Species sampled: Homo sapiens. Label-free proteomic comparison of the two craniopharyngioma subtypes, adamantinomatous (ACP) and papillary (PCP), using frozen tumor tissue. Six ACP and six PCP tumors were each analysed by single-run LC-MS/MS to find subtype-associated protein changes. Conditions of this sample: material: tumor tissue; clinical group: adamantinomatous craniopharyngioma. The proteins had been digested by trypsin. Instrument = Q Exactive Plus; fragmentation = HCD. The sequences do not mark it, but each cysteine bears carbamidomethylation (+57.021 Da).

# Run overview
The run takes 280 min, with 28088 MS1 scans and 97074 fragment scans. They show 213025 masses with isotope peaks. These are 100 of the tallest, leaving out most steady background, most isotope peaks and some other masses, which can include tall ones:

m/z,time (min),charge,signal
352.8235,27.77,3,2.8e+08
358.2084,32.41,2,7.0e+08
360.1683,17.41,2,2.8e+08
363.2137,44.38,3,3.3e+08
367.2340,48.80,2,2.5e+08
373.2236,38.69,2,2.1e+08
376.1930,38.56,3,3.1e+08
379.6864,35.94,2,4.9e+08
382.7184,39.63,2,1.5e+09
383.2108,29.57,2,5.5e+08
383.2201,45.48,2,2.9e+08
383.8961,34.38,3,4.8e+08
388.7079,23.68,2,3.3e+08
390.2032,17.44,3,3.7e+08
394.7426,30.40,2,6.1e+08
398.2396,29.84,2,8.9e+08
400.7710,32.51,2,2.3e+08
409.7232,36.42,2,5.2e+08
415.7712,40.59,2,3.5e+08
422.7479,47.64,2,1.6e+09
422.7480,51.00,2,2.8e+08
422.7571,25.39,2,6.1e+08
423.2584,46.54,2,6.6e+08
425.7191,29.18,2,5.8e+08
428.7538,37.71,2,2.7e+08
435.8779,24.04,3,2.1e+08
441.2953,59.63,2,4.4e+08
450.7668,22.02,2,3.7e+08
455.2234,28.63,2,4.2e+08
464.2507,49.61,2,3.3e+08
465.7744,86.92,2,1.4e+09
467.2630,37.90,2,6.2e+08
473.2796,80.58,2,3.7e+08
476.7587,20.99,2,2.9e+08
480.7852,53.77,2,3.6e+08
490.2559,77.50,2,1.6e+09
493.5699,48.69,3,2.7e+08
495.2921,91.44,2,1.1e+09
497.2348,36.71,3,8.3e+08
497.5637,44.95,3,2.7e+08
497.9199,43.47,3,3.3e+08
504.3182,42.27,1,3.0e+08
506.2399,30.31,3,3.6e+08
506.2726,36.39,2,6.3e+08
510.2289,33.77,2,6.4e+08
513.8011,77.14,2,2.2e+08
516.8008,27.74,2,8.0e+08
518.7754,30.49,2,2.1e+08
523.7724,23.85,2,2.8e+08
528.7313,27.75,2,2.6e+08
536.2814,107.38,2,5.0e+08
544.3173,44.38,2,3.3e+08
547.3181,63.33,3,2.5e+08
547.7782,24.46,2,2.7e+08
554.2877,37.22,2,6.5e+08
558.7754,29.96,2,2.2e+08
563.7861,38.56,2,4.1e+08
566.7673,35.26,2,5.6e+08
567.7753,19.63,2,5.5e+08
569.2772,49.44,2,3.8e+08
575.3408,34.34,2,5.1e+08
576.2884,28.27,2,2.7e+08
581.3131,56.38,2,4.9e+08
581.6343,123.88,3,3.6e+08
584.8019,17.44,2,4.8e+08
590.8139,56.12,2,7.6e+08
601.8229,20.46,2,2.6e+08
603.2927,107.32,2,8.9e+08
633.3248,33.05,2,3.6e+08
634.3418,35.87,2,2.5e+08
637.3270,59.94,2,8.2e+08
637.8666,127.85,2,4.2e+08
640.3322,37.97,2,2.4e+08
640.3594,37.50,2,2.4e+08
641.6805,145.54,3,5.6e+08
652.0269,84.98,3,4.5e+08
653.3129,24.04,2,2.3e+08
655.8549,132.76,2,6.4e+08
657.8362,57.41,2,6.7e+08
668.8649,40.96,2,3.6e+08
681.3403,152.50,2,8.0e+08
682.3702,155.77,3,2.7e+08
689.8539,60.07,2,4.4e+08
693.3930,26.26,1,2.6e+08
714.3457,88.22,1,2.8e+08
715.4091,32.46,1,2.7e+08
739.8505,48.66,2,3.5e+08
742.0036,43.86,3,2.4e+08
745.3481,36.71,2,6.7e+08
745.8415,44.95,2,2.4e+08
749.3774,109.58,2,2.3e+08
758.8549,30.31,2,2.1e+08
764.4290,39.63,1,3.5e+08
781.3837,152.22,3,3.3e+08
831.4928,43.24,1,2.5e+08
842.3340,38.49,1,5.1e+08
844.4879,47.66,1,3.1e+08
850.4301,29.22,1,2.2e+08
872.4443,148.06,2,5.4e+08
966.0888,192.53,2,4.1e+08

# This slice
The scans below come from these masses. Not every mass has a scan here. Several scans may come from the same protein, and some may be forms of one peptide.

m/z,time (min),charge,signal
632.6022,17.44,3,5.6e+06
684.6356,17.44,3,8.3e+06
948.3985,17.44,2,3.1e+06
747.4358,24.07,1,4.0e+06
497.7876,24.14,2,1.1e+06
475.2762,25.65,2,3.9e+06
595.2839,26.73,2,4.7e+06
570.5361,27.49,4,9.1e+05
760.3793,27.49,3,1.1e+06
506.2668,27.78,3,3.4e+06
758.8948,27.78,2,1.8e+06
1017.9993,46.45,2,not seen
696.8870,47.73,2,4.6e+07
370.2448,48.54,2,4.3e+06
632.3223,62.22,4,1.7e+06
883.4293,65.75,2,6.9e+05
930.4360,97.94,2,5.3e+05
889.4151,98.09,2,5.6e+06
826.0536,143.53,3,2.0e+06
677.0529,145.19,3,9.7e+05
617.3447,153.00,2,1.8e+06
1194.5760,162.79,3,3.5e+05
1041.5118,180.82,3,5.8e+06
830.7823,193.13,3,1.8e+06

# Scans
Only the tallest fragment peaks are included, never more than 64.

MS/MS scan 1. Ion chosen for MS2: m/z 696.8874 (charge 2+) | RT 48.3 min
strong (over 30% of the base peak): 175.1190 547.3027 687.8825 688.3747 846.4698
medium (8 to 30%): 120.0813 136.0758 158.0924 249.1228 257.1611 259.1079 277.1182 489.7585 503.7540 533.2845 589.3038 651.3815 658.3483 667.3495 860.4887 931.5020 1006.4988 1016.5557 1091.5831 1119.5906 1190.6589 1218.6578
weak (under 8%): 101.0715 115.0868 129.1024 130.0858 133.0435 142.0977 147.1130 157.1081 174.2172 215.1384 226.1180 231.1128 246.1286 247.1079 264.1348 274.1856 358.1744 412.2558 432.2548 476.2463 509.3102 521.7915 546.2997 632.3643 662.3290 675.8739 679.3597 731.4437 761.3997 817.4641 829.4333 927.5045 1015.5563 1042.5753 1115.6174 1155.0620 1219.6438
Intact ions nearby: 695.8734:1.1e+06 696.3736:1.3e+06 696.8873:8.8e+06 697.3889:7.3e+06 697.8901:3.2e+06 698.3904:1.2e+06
Proposed peptide: QYK[Trimethyl]GIVDCIVR
Confidence in the match: leaning, 80%
Other candidates: n/a
Interpreted peaks: {"547.3027": "y4+", "688.3747": "prec-NH3++", "175.1190": "y1+", "846.4698": "b7+", "687.8825": "prec-H2O++", "1218.6578": "b10+", "1190.6589": "a10+", "931.5020": "y8+", "1119.5906": "b9+", "503.7540": "b8++", "257.1611": "y2-NH3+", "1006.4988": "b8+", "1091.5831": "a9+", "136.0758": "immonium Y", "158.0924": "y1-NH3+", "761.3997": "y6+", "264.1348": "a2+", "101.0715": "a1+", "133.0435": "immonium C(cam)", "157.1081": "y1-H2O+", "662.3290": "y5+", "274.1856": "y2+", "731.4437": "b6+", "829.4333": "b7-NH3+"}

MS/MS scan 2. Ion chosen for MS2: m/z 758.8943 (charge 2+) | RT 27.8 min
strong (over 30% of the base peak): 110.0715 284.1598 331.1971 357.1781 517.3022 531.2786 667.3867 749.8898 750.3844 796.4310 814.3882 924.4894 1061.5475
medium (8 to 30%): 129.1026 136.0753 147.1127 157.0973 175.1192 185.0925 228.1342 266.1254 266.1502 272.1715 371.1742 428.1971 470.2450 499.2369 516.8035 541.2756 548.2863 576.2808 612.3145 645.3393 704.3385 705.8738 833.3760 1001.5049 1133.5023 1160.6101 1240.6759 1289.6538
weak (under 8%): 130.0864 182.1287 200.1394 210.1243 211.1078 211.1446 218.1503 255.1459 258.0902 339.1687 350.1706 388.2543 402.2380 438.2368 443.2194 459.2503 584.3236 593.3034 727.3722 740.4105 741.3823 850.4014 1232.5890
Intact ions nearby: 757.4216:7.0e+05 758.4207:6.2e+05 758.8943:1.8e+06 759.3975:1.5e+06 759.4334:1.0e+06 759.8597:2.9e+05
Proposed peptide: QVEVHQEPGAAVPR
Confidence in the match: confident, 99%
Other candidates: n/a
Interpreted peaks: {"750.3844": "prec-NH3++", "749.8898": "prec-H2O++", "667.3867": "y7+", "924.4894": "y9+", "1061.5475": "y10+", "110.0715": "immonium H", "531.2786": "y10++", "357.1781": "b3+", "796.4310": "y8+", "645.3393": "y12++", "175.1192": "y1+", "272.1715": "y2+", "228.1342": "b2+", "833.3760": "b7-NH3+", "1289.6538": "y12+", "576.2808": "b5-NH3+", "704.3385": "b6-NH3+", "1160.6101": "y11+", "266.1254": "int(HQ)", "593.3034": "b5+", "200.1394": "a2+", "255.1459": "y2-NH3+", "210.1243": "b2-H2O+", "339.1687": "b3-H2O+", "211.1078": "b2-NH3+", "850.4014": "b7+", "438.2368": "b4-H2O+"}

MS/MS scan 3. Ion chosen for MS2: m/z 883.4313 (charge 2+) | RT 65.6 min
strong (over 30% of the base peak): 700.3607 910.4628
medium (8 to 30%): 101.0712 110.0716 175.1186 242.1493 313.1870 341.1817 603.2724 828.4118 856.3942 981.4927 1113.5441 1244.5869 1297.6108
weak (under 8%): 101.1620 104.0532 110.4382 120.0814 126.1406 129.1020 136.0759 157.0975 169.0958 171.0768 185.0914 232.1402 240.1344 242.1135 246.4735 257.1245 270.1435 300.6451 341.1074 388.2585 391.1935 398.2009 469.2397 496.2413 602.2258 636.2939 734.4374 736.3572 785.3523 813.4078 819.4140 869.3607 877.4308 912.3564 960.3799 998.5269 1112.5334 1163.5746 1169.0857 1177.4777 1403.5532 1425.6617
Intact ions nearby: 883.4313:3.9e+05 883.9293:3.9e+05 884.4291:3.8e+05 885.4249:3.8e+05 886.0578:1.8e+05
Proposed peptide: AP[Oxidation]GVQGQMAPPLPDSER
Confidence in the match: confident, 99%
Other candidates: n/a
Interpreted peaks: {"910.4628": "y8+", "1297.6108": "y12+", "313.1870": "a4+", "603.2724": "y5+", "981.4927": "y9+", "856.3942": "b9+", "101.0712": "immonium Q", "175.1186": "y1+", "341.1817": "b4+", "398.2009": "int(P[Oxidation]GVQ)", "1112.5334": "y10+", "813.4078": "y7+", "391.1935": "y3+", "469.2397": "b5+", "185.0914": "b2+", "1425.6617": "y13+", "157.0975": "a2+", "1163.5746": "b12+", "171.0768": "int(P[Oxidation]G)", "785.3523": "b8+", "169.0958": "int(AP)", "242.1135": "b3+", "270.1435": "int(P[Oxidation]GV)", "104.0532": "immonium M"}

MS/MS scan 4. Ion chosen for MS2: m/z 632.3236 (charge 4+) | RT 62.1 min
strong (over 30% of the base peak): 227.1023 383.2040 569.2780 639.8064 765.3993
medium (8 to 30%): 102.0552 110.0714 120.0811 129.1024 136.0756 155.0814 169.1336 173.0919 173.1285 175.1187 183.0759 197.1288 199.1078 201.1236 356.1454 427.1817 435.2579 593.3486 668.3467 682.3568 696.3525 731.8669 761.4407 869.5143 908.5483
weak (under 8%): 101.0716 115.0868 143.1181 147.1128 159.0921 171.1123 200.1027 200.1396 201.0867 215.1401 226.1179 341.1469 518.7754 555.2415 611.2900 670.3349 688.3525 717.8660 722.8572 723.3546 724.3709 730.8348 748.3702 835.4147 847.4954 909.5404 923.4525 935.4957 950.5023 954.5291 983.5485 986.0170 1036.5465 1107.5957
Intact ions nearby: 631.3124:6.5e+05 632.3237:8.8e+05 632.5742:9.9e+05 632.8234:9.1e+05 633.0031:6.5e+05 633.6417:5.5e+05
Proposed peptide: EAPEEAQLDRPGQGIAVPVGEAHR
Confidence in the match: fairly confident, 90%
Other candidates: n/a
Interpreted peaks: {"765.3993": "y7+", "383.2040": "y7++", "569.2780": "y5+", "227.1023": "int(PE)", "169.1336": "int(VP-CO)", "356.1454": "int(PEE)", "175.1187": "y1+", "668.3467": "y6+", "173.0919": "a2+", "197.1288": "int(VP)", "110.0714": "immonium H", "155.0814": "int(PG)", "427.1817": "b4+", "183.0759": "b2-H2O+", "102.0552": "a1+", "199.1078": "int(PE-CO)", "201.0867": "b2+", "935.4957": "y9+", "143.1181": "int(GI-CO)", "950.5023": "y18++", "101.0716": "immonium Q", "171.1123": "int(GI)", "730.8348": "b14-H2O++", "748.3702": "y7-NH3+", "555.2415": "int(PEEAQ)", "200.1027": "int(AQ)"}

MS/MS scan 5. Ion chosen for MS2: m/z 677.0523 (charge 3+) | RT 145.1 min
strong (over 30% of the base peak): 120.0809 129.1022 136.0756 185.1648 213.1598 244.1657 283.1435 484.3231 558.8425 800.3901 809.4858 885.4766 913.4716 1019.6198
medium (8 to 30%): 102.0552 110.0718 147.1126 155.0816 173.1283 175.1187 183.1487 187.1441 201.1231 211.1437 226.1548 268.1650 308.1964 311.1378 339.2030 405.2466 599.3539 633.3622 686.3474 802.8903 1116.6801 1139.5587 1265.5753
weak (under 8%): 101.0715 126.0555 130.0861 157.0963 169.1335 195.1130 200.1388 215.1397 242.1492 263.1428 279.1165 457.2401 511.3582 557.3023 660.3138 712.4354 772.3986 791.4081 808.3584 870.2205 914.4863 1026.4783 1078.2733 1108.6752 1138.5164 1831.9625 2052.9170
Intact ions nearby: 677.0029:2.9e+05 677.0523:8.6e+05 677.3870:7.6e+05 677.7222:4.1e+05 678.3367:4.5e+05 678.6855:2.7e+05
Proposed peptide: ARETVENLPPLPLDPVLR
Confidence in the match: confident, 99%
Other candidates: n/a
Interpreted peaks: {"558.8425": "y10++", "484.3231": "y4+", "913.4716": "b8+", "800.3901": "b7+", "885.4766": "a8+", "809.4858": "y7+", "1019.6198": "y9+", "185.1648": "int(VL-CO)", "213.1598": "int(VL)", "405.2466": "y7++", "1116.6801": "y10+", "308.1964": "int(LPP)", "183.1487": "int(LP-CO)", "175.1187": "y1+", "201.1231": "int(TV)", "686.3474": "b6+", "102.0552": "immonium E", "211.1437": "int(LP)", "599.3539": "y5+", "173.1283": "int(TV-CO)", "633.3622": "int(PPLPLD)", "557.3023": "b5+", "772.3986": "a7+", "195.1130": "int(PP)", "457.2401": "b8++", "712.4354": "y6+"}

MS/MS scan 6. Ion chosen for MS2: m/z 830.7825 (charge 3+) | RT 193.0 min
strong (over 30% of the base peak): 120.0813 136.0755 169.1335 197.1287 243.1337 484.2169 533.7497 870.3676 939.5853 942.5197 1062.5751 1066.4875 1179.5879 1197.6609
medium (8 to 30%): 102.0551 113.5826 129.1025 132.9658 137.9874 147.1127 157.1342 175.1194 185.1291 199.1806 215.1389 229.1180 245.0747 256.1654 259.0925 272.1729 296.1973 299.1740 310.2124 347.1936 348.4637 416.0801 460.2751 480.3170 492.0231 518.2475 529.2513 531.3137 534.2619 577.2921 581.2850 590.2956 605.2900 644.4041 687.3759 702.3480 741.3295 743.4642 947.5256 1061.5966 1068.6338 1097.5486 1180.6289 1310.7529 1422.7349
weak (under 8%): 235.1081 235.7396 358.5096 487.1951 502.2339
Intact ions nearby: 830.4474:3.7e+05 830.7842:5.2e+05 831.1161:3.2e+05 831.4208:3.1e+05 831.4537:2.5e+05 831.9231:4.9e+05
Proposed peptide: none found

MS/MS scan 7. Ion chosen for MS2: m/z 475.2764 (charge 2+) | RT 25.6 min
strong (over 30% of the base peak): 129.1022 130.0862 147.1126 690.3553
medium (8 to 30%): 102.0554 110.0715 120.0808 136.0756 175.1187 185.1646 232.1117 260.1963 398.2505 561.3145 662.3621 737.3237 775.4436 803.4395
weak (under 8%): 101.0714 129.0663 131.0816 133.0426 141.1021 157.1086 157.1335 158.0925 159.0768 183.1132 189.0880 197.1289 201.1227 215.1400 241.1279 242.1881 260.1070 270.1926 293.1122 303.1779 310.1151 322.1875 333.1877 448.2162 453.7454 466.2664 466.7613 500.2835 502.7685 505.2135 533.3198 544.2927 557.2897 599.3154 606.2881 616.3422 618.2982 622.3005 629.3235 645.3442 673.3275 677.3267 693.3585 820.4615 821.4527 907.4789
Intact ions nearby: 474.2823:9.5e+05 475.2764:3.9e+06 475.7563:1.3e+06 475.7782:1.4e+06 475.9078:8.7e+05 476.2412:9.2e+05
Proposed peptide: RIQYEIK
Confidence in the match: confident, 98%
Other candidates: n/a
Interpreted peaks: {"690.3553": "b5+", "147.1126": "y1+", "129.1022": "y1-H2O+", "130.0862": "y1-NH3+", "260.1963": "y2+", "662.3621": "a5+", "136.0756": "immonium Y", "561.3145": "b4+", "102.0554": "immonium E", "398.2505": "b3+", "803.4395": "b6+", "775.4436": "a6+", "673.3275": "b5-NH3+", "533.3198": "a4+", "466.7613": "prec-NH3++", "101.0714": "immonium Q", "270.1926": "b2+", "544.2927": "b4-NH3+", "466.2664": "prec-H2O++", "242.1881": "y2-H2O+", "293.1122": "int(YE)"}

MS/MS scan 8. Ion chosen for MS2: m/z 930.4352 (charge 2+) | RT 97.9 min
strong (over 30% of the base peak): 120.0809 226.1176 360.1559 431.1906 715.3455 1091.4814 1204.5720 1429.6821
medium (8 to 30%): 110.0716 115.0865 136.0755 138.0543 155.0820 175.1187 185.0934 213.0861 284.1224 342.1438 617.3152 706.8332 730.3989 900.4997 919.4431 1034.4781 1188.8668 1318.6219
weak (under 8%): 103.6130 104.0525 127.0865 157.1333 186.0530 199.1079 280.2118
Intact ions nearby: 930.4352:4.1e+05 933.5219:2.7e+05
Proposed peptide: DPFAPQLGDTQNCQLR
Confidence in the match: confident, 99%
Other candidates: n/a
Interpreted peaks: {"1429.6821": "y12+", "120.0809": "immonium F", "360.1559": "b3+", "715.3455": "y12++", "226.1176": "int(PQ)", "1091.4814": "y9+", "431.1906": "b4+", "1204.5720": "y10+", "175.1187": "y1+", "919.4431": "y7+", "342.1438": "b3-H2O+", "213.0861": "b2+", "185.0934": "a2+", "1034.4781": "y8+", "706.8332": "y12-NH3++"}

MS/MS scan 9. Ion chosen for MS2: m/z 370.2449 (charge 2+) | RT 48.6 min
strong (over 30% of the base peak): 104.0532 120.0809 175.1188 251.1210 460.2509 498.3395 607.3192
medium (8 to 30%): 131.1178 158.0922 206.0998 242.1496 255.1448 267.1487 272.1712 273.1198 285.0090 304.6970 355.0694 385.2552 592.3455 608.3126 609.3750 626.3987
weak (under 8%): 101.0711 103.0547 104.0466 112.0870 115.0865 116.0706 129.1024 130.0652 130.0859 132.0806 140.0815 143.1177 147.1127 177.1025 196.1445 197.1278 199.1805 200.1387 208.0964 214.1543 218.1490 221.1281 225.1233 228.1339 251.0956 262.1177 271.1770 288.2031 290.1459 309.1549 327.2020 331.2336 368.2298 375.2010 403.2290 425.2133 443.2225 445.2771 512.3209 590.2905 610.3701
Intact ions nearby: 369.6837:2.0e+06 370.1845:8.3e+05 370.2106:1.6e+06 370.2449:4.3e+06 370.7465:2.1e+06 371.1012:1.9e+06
Proposed peptide: LGALLPR
Confidence in the match: fairly confident, 95%
Other candidates: n/a
Interpreted peaks: {"498.3395": "y4+", "175.1188": "y1+", "626.3987": "y6+", "272.1712": "y2+", "255.1448": "y2-NH3+", "385.2552": "y3+", "242.1496": "b3+", "609.3750": "y6-NH3+", "158.0922": "y1-NH3+", "214.1543": "a3+", "112.0870": "immonium R-NH3", "143.1177": "a2+", "368.2298": "y3-NH3+"}

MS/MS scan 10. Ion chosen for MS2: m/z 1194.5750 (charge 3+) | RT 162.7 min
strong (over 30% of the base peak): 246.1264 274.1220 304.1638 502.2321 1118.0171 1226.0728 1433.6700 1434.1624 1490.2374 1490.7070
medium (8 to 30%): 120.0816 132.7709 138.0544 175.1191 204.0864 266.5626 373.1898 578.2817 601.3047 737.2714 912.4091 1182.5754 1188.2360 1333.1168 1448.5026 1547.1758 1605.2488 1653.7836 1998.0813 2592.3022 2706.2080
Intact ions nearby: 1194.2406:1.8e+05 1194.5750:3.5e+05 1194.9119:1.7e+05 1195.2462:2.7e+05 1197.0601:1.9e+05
Proposed peptide: CIVEVISDTLSKPSPMPVSQ[Deamidated]ECFETLRGDER via the M+1 peak
Confidence in the match: leaning, 65%
Other candidates: CIVEVISDTLSKPSPMPVSQECFETLRGDER via the M+2 peak - doubtful, 25%
The 1 Da shift has two readings: isotope or deamidation.
Interpreted peaks for the leading candidate: {"304.1638": "y2+", "1490.7070": "y26++", "274.1220": "b2+", "246.1264": "a2+", "1434.1624": "y25++", "502.2321": "b4+", "1226.0728": "y21++", "373.1898": "b3+", "175.1191": "y1+", "601.3047": "b5+", "1188.2360": "prec-H2O+++", "1333.1168": "y23++", "912.4091": "y15++", "120.0816": "immonium F"}

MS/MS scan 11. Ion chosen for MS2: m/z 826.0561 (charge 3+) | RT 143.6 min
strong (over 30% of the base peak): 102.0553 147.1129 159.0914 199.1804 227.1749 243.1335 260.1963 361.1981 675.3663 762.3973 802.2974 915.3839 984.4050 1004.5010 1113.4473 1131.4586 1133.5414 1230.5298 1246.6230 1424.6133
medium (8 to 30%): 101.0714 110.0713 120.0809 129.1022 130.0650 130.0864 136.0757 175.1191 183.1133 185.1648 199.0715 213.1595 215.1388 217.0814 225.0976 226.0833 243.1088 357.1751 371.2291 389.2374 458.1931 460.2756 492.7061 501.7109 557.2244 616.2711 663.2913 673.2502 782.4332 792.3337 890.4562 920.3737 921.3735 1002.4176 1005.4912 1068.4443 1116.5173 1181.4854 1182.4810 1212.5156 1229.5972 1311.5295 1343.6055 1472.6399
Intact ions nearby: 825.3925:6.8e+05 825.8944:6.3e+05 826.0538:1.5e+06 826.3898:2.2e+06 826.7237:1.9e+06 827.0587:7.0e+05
Proposed peptide: HSGFEDELSEVLENQSSQAELK
Confidence in the match: confident, 99%
Other candidates: n/a
Interpreted peaks: {"1131.4586": "b10+", "762.3973": "y7+", "802.2974": "b7+", "1230.5298": "b11+", "1004.5010": "y9+", "1133.5414": "y10+", "915.3839": "b8+", "102.0553": "immonium E", "1246.6230": "y11+", "147.1129": "y1+", "243.1335": "int(EL)", "984.4050": "b9-H2O+", "260.1963": "y2+", "1113.4473": "b10-H2O+", "675.3663": "y6+", "460.2756": "y4+", "557.2244": "b10-H2O++", "492.7061": "b9-H2O++", "199.0715": "int(SE-H2O)", "1343.6055": "b12+", "890.4562": "y8+", "129.1022": "y1-H2O+", "1116.5173": "y10-NH3+", "217.0814": "int(SE)", "130.0864": "y1-NH3+", "371.2291": "y3-H2O+", "673.2502": "b6+", "215.1388": "int(EL-CO)", "110.0713": "immonium H", "1002.4176": "b9+", "120.0809": "immonium F", "225.0976": "b2+", "213.1595": "int(VL)", "243.1088": "int(NQ)", "1229.5972": "y11-NH3+", "101.0714": "immonium Q", "389.2374": "y3+", "357.1751": "int(LEN)", "458.1931": "b8++", "1212.5156": "b11-H2O+", "501.7109": "b9++", "1472.6399": "b13+", "185.1648": "int(VL-CO)"}

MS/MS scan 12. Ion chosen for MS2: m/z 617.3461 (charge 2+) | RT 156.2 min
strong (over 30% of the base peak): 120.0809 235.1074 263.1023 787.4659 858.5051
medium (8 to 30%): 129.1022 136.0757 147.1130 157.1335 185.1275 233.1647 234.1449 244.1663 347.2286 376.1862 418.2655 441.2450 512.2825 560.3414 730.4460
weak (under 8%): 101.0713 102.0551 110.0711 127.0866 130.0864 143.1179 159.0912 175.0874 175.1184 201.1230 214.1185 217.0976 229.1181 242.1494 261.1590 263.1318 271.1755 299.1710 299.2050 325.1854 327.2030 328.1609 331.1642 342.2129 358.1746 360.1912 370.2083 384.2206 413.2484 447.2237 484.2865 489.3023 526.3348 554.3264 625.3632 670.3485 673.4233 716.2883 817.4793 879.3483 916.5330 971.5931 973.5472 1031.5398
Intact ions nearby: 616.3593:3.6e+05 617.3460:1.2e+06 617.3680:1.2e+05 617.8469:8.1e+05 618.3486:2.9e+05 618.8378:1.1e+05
Proposed peptide: DFLAGGIAAAISK
Confidence in the match: confident, 99%
Other candidates: n/a
Interpreted peaks: {"263.1023": "b2+", "235.1074": "a2+", "787.4659": "y9+", "858.5051": "y10+", "120.0809": "immonium F", "376.1862": "b3+", "560.3414": "y6+", "234.1449": "y2+", "347.2286": "y3+", "233.1647": "int(FL-CO)", "418.2655": "y4+", "129.1022": "y1-H2O+", "730.4460": "y8+", "157.1335": "int(LA-CO)", "185.1275": "int(LA)", "147.1130": "y1+", "971.5931": "y11+", "489.3023": "y5+", "261.1590": "int(FL)", "673.4233": "y7+", "299.1710": "int(LAGG)", "201.1230": "int(IS)", "214.1185": "int(AAA)", "242.1494": "int(LAG)", "130.0864": "y1-NH3+", "358.1746": "b3-H2O+", "447.2237": "b4+", "327.2030": "int(IAAA)"}

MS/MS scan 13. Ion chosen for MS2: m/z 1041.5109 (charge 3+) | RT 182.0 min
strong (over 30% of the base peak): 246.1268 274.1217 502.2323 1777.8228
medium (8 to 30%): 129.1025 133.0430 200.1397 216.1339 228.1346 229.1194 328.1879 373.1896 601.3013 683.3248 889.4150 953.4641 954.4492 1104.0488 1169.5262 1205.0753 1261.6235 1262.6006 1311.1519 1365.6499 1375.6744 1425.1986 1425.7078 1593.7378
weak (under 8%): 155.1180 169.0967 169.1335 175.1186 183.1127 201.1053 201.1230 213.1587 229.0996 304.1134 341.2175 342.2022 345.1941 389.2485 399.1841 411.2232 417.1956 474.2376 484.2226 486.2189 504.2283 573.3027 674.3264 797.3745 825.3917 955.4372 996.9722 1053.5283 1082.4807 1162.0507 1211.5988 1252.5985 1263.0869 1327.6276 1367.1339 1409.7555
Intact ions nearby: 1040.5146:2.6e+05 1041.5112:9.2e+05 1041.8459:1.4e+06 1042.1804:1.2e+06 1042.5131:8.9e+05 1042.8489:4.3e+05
Proposed peptide: CIVEVISDTLSKPSPMPVSQECFETLR
Confidence in the match: confident, 99%
Other candidates: n/a
Interpreted peaks: {"246.1268": "a2+", "274.1217": "b2+", "1777.8228": "y15+", "502.2323": "b4+", "373.1896": "b3+", "1425.7078": "y25++ M+1", "1365.6499": "y11+", "601.3013": "b5+", "1261.6235": "y22++", "1205.0753": "y21++", "1169.5262": "y9+", "1425.1986": "y25++", "683.3248": "y11++", "1375.6744": "y24++", "216.1339": "int(SK)", "133.0430": "a1+", "1311.1519": "y23++", "229.1194": "int(VE)", "953.4641": "y16++", "1593.7378": "y13+", "889.4150": "y15++", "328.1879": "int(VEV)", "1104.0488": "y19++", "183.1127": "int(IS-H2O)", "996.9722": "y17++", "389.2485": "y3+", "175.1186": "y1+", "573.3027": "a5+", "342.2022": "int(IVE)", "201.1230": "int(IS)", "417.1956": "int(ISDT)", "797.3745": "y13++", "825.3917": "y6+", "345.1941": "a3+", "201.1053": "int(PM-CO)", "1053.5283": "y18++", "229.0996": "int(PM)", "474.2376": "a4+", "484.2226": "b4-H2O+", "304.1134": "int(SDT)", "213.1587": "int(IV)", "674.3264": "y11-H2O++"}

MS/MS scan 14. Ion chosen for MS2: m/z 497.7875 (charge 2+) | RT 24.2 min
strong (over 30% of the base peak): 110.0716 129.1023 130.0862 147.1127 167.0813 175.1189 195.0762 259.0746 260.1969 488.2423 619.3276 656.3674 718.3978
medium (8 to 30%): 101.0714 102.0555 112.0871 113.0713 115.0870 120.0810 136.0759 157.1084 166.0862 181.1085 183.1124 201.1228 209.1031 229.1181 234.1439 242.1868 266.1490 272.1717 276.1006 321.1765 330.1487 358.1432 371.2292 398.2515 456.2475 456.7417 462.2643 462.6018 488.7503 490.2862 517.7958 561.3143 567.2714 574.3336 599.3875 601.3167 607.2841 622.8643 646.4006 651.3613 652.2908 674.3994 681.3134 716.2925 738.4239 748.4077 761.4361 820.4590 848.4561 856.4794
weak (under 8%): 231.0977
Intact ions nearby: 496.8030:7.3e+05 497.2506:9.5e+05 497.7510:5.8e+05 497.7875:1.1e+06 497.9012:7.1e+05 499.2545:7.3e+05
Proposed peptide: RLQYLSSK
Confidence in the match: confident, 98%
Other candidates: n/a
Interpreted peaks: {"129.1023": "y1-H2O+", "147.1127": "y1+", "130.0862": "y1-NH3+", "136.0759": "immonium Y", "561.3143": "b4+", "234.1439": "y2+", "101.0714": "immonium Q", "674.3994": "b5+", "761.4361": "b6+", "398.2515": "b3+", "646.4006": "a5+", "820.4590": "y7-H2O+", "321.1765": "y3+", "848.4561": "b7+", "112.0871": "immonium R-NH3"}

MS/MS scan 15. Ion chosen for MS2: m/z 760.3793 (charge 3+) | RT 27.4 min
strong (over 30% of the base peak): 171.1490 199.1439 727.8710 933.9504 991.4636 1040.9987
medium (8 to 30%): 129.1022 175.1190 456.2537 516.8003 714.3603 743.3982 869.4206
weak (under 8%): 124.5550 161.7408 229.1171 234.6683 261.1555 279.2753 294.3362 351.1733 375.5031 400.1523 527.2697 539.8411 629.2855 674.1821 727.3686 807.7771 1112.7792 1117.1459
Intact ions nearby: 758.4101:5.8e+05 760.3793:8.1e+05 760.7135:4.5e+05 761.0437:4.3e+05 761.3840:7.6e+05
Proposed peptide: VVVDEGQDREVPEENKPPSR
Confidence in the match: fairly confident, 90%
Other candidates: n/a
Interpreted peaks: {"1040.9987": "y18++", "171.1490": "a2+", "199.1439": "b2+", "991.4636": "y17++", "933.9504": "y16++", "456.2537": "y4+", "175.1190": "y1+", "527.2697": "y9++", "727.3686": "b7+", "229.1171": "int(EV)"}

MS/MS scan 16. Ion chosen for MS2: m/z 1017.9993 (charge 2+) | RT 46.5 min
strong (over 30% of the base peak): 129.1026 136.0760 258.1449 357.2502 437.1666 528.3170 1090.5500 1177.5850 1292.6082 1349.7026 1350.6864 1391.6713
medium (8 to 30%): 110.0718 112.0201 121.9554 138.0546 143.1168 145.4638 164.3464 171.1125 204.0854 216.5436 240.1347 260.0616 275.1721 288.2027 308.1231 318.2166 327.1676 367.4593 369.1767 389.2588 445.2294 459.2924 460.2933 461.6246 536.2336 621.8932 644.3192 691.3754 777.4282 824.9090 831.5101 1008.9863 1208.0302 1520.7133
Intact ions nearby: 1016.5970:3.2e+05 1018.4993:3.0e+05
Proposed peptide: AVSEKEVDSGNDIYGNPIK
Confidence in the match: confident, 99%
Other candidates: n/a
Interpreted peaks: {"1292.6082": "y12+", "129.1026": "y1-H2O+", "357.2502": "y3+", "1391.6713": "y13+", "528.3170": "y5+", "1177.5850": "y11+", "1090.5500": "y10+", "136.0760": "immonium Y", "258.1449": "b3+", "691.3754": "y6+", "1520.7133": "y14+", "644.3192": "b6+", "824.9090": "y15++", "240.1347": "b3-H2O+", "171.1125": "b2+", "143.1168": "a2+", "1008.9863": "prec-H2O++", "369.1767": "b4-H2O+"}

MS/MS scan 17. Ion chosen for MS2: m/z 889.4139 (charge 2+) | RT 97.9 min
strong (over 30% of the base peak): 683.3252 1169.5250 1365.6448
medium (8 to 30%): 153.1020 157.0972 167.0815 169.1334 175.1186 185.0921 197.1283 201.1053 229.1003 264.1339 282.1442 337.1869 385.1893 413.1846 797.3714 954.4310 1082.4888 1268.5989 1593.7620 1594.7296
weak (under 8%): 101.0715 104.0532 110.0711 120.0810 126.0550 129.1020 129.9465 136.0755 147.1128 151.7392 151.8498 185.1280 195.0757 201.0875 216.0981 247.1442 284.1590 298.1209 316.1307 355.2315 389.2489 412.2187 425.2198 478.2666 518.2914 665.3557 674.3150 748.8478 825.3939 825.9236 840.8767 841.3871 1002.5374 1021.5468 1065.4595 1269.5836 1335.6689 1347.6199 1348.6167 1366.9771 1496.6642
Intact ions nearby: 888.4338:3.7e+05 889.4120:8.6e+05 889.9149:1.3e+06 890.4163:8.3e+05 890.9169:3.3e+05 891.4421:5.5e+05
Relative to scan 13, the neutral mass is about 1344.70 Da lighter. The peaks in common include scan 13's y1+, y3+, y6+, y9+, y11+, y11++ and y13++.
Proposed peptide: PSPMPVSQECFETLR
Confidence in the match: confident, 99%
Other candidates: n/a
Interpreted peaks: {"1365.6448": "y11+", "683.3252": "y11++", "1169.5250": "y9+", "264.1339": "b3-H2O+", "201.1053": "int(PM-CO)", "229.1003": "int(PM)", "185.0921": "b2+", "169.1334": "int(PV-CO)", "167.0815": "b2-H2O+", "413.1846": "b4+", "797.3714": "y13++", "954.4310": "y7+", "197.1283": "int(PV)", "1082.4888": "y8+", "282.1442": "b3+", "157.0972": "a2+", "1268.5989": "y10+", "175.1186": "y1+", "385.1893": "a4+", "748.8478": "y12++", "825.3939": "y6+", "104.0532": "immonium M", "389.2489": "y3+", "674.3150": "y11-H2O++", "1496.6642": "y12+", "298.1209": "int(SPM-H2O)", "284.1590": "int(PVS)", "840.8767": "y14++", "518.2914": "y4+", "101.0715": "immonium Q", "1348.6167": "y11-NH3+", "120.0810": "immonium F", "216.0981": "int(SQ)", "665.3557": "y5+", "1065.4595": "y8-NH3+", "425.2198": "int(PMPV)", "412.2187": "int(PVSQ)", "1347.6199": "y11-H2O+", "316.1307": "int(SPM)"}

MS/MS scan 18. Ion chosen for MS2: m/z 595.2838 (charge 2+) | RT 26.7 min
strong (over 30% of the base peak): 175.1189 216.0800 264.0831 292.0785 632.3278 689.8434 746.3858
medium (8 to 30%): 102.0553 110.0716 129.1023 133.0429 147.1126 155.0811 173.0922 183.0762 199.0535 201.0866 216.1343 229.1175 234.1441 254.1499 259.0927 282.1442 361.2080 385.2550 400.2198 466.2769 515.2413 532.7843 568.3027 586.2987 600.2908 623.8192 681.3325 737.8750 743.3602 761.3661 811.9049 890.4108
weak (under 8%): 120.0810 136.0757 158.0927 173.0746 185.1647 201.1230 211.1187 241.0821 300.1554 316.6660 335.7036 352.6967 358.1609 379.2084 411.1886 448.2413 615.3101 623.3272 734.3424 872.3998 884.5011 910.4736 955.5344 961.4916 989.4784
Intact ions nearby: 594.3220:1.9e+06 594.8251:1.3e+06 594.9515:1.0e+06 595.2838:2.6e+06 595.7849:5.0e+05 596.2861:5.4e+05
Proposed peptide: EAVEEPSSKDV
Confidence in the match: confident, 99%
Other candidates: n/a
Interpreted peaks: {"632.3278": "y6+", "201.0866": "b2+", "173.0922": "a2+", "400.2198": "int(PSSK)", "282.1442": "b3-H2O+", "102.0553": "a1+", "183.0762": "b2-H2O+", "890.4108": "y8+", "743.3602": "y7-H2O+", "761.3661": "y7+", "361.2080": "y3+", "300.1554": "b3+", "989.4784": "y9+", "872.3998": "y8-H2O+", "448.2413": "y4+", "358.1609": "int(VEE)", "316.6660": "y6++", "411.1886": "b4-H2O+"}

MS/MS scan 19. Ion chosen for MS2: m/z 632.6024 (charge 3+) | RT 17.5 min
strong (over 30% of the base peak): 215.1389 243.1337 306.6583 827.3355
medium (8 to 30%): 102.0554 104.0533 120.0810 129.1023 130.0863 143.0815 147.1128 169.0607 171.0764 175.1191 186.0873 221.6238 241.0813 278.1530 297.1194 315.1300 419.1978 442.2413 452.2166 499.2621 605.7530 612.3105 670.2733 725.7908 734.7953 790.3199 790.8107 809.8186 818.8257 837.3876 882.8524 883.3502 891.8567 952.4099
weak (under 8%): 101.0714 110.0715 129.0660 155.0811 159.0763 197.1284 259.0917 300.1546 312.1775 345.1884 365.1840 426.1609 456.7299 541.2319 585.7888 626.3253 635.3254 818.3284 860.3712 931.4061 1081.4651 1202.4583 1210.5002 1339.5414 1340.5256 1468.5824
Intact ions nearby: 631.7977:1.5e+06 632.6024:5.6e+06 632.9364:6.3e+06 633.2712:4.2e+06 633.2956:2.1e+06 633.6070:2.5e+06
Proposed peptide: LEGQEEEEDNRDSSMK
Confidence in the match: confident, 99%
Other candidates: n/a
Interpreted peaks: {"215.1389": "a2+", "827.3355": "y14++", "243.1337": "b2+", "147.1128": "y1+", "129.1023": "y1-H2O+", "186.0873": "int(GQ)", "891.8567": "y15++", "734.7953": "y12++", "102.0554": "immonium E", "452.2166": "y4+", "130.0863": "y1-NH3+", "883.3502": "y15-NH3++", "837.3876": "y7+", "419.1978": "y7++", "882.8524": "y15-H2O++", "670.2733": "y11++", "818.8257": "y14-NH3++", "315.1300": "int(EGQ)", "605.7530": "y10++", "725.7908": "y12-H2O++", "104.0533": "immonium M", "278.1530": "y2+", "297.1194": "int(EGQ-H2O)", "241.0813": "int(EE-H2O)", "952.4099": "y8+", "809.8186": "b14++", "818.3284": "y14-H2O++", "1210.5002": "y10+", "101.0714": "immonium Q", "365.1840": "y3+", "1339.5414": "y11+", "259.0917": "int(EE)", "1081.4651": "y9+", "300.1546": "b3+", "1468.5824": "y12+", "541.2319": "y9++"}

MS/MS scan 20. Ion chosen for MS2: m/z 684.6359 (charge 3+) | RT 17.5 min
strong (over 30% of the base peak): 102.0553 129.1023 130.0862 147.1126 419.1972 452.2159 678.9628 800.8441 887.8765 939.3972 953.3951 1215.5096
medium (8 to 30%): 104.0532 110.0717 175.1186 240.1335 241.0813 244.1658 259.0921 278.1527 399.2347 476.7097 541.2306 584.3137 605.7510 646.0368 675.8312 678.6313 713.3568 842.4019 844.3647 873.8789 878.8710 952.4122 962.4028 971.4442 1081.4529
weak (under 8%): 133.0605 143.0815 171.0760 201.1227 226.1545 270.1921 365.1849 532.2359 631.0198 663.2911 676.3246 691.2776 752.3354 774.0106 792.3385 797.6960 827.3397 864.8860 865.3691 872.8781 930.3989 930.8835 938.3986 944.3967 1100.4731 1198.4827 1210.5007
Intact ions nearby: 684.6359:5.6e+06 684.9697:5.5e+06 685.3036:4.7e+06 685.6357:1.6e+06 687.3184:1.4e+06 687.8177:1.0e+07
Relative to scan 19, this peptide measures about 156.10 Da heavier. The peaks in common include that scan's y4+, y7++, y8+, y9+, y9++, y10+, y10++ and y14++. Shifted by that mass, divided by the ion's charge: scan 19's b2+ to 399.2347 (b3+ here), b14++ to 887.8765 (b15++ here).
Proposed peptide: RLEGQEEEEDNRDSSMK
Confidence in the match: confident, 99%
Other candidates: n/a
Interpreted peaks: {"129.1023": "y1-H2O+", "147.1126": "y1+", "419.1972": "y7++", "939.3972": "y16-H2O++", "887.8765": "b15++", "130.0862": "y1-NH3+", "800.8441": "b13++", "102.0553": "immonium E", "678.9628": "prec-NH3+++", "953.3951": "b16++", "1215.5096": "b10+", "452.2159": "y4+", "713.3568": "b6+", "104.0532": "immonium M", "878.8710": "b15-H2O++", "678.6313": "prec-H2O+++", "584.3137": "b5+", "842.4019": "b7+", "278.1527": "y2+", "541.2306": "y9++", "399.2347": "b3+", "844.3647": "b14++", "971.4442": "b8+", "241.0813": "int(EE-H2O)", "476.7097": "y8++", "259.0921": "int(EE)", "605.7510": "y10++", "952.4122": "y8+", "1081.4529": "y9+", "1210.5007": "y10+", "365.1849": "y3+", "270.1921": "b2+", "827.3397": "y14++", "944.3967": "b16-H2O++", "792.3385": "b13-NH3++", "1100.4731": "b9+", "1198.4827": "b10-NH3+"}

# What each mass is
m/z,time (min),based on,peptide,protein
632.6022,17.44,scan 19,LEGQEEEEDNRDSSMK,CHGA
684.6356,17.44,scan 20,RLEGQEEEEDNRDSSMK,CHGA
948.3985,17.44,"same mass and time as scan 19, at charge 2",LEGQEEEEDNRDSSMK,CHGA
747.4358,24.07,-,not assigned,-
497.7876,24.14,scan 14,RLQYLSSK,AMPD2
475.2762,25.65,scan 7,RIQYEIK,TIMP2
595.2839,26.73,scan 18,EAVEEPSSKDV,CHGA
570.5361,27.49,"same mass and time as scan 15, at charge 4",VVVDEGQDREVPEENKPPSR,SLC38A10
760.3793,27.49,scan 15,VVVDEGQDREVPEENKPPSR,SLC38A10
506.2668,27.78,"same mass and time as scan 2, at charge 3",QVEVHQEPGAAVPR,SLC38A10
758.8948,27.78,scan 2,QVEVHQEPGAAVPR,SLC38A10
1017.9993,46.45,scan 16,AVSEKEVDSGNDIYGNPIK,TIMP2
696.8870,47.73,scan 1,QYK[Trimethyl]GIVDCIVR (uncertain),"SLC25A6, if the peptide is right"
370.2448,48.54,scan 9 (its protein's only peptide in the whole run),LGALLPR,SLC45A3 (or a close relative) (rests on one peptide)
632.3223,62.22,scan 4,EAPEEAQLDRPGQGIAVPVGEAHR,SLC38A10
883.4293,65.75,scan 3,AP[Oxidation]GVQGQMAPPLPDSER,SLC38A10
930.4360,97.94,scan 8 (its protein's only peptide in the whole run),DPFAPQLGDTQNCQLR,TMEM59L (rests on one peptide)
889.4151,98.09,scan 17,PSPMPVSQECFETLR,CHGA
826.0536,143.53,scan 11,HSGFEDELSEVLENQSSQAELK,CHGA
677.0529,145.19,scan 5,ARETVENLPPLPLDPVLR,SLC38A10
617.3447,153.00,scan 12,DFLAGGIAAAISK,SLC25A6
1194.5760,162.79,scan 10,CIVEVISDTLSKPSPMPVSQ[Deamidated]ECFETLRGDER via the M+1 peak (uncertain),CHGA
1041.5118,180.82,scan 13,CIVEVISDTLSKPSPMPVSQECFETLR,CHGA
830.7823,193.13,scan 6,not assigned,-

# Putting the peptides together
- Scans 2, 3, 4, 5 and 15: 5 peptides of Solute carrier family 38 member 10 (SLC38A10, Q9HBR0). These scans cover residues 473-496, 506-525, 531-547, 747-760 and 769-786 of its 1119 residues.
- Scans 7 and 16: 2 peptides of Metalloproteinase inhibitor 2 (TIMP2, P16035). These scans cover residues 49-74 of its 220 residues.
- Scans 10, 11, 13, 17, 18, 19 and 20: 7 peptides of Chromogranin-A (CHGA, P10645). These scans cover residues 35-65, 97-129 and 357-373 of its 457 residues.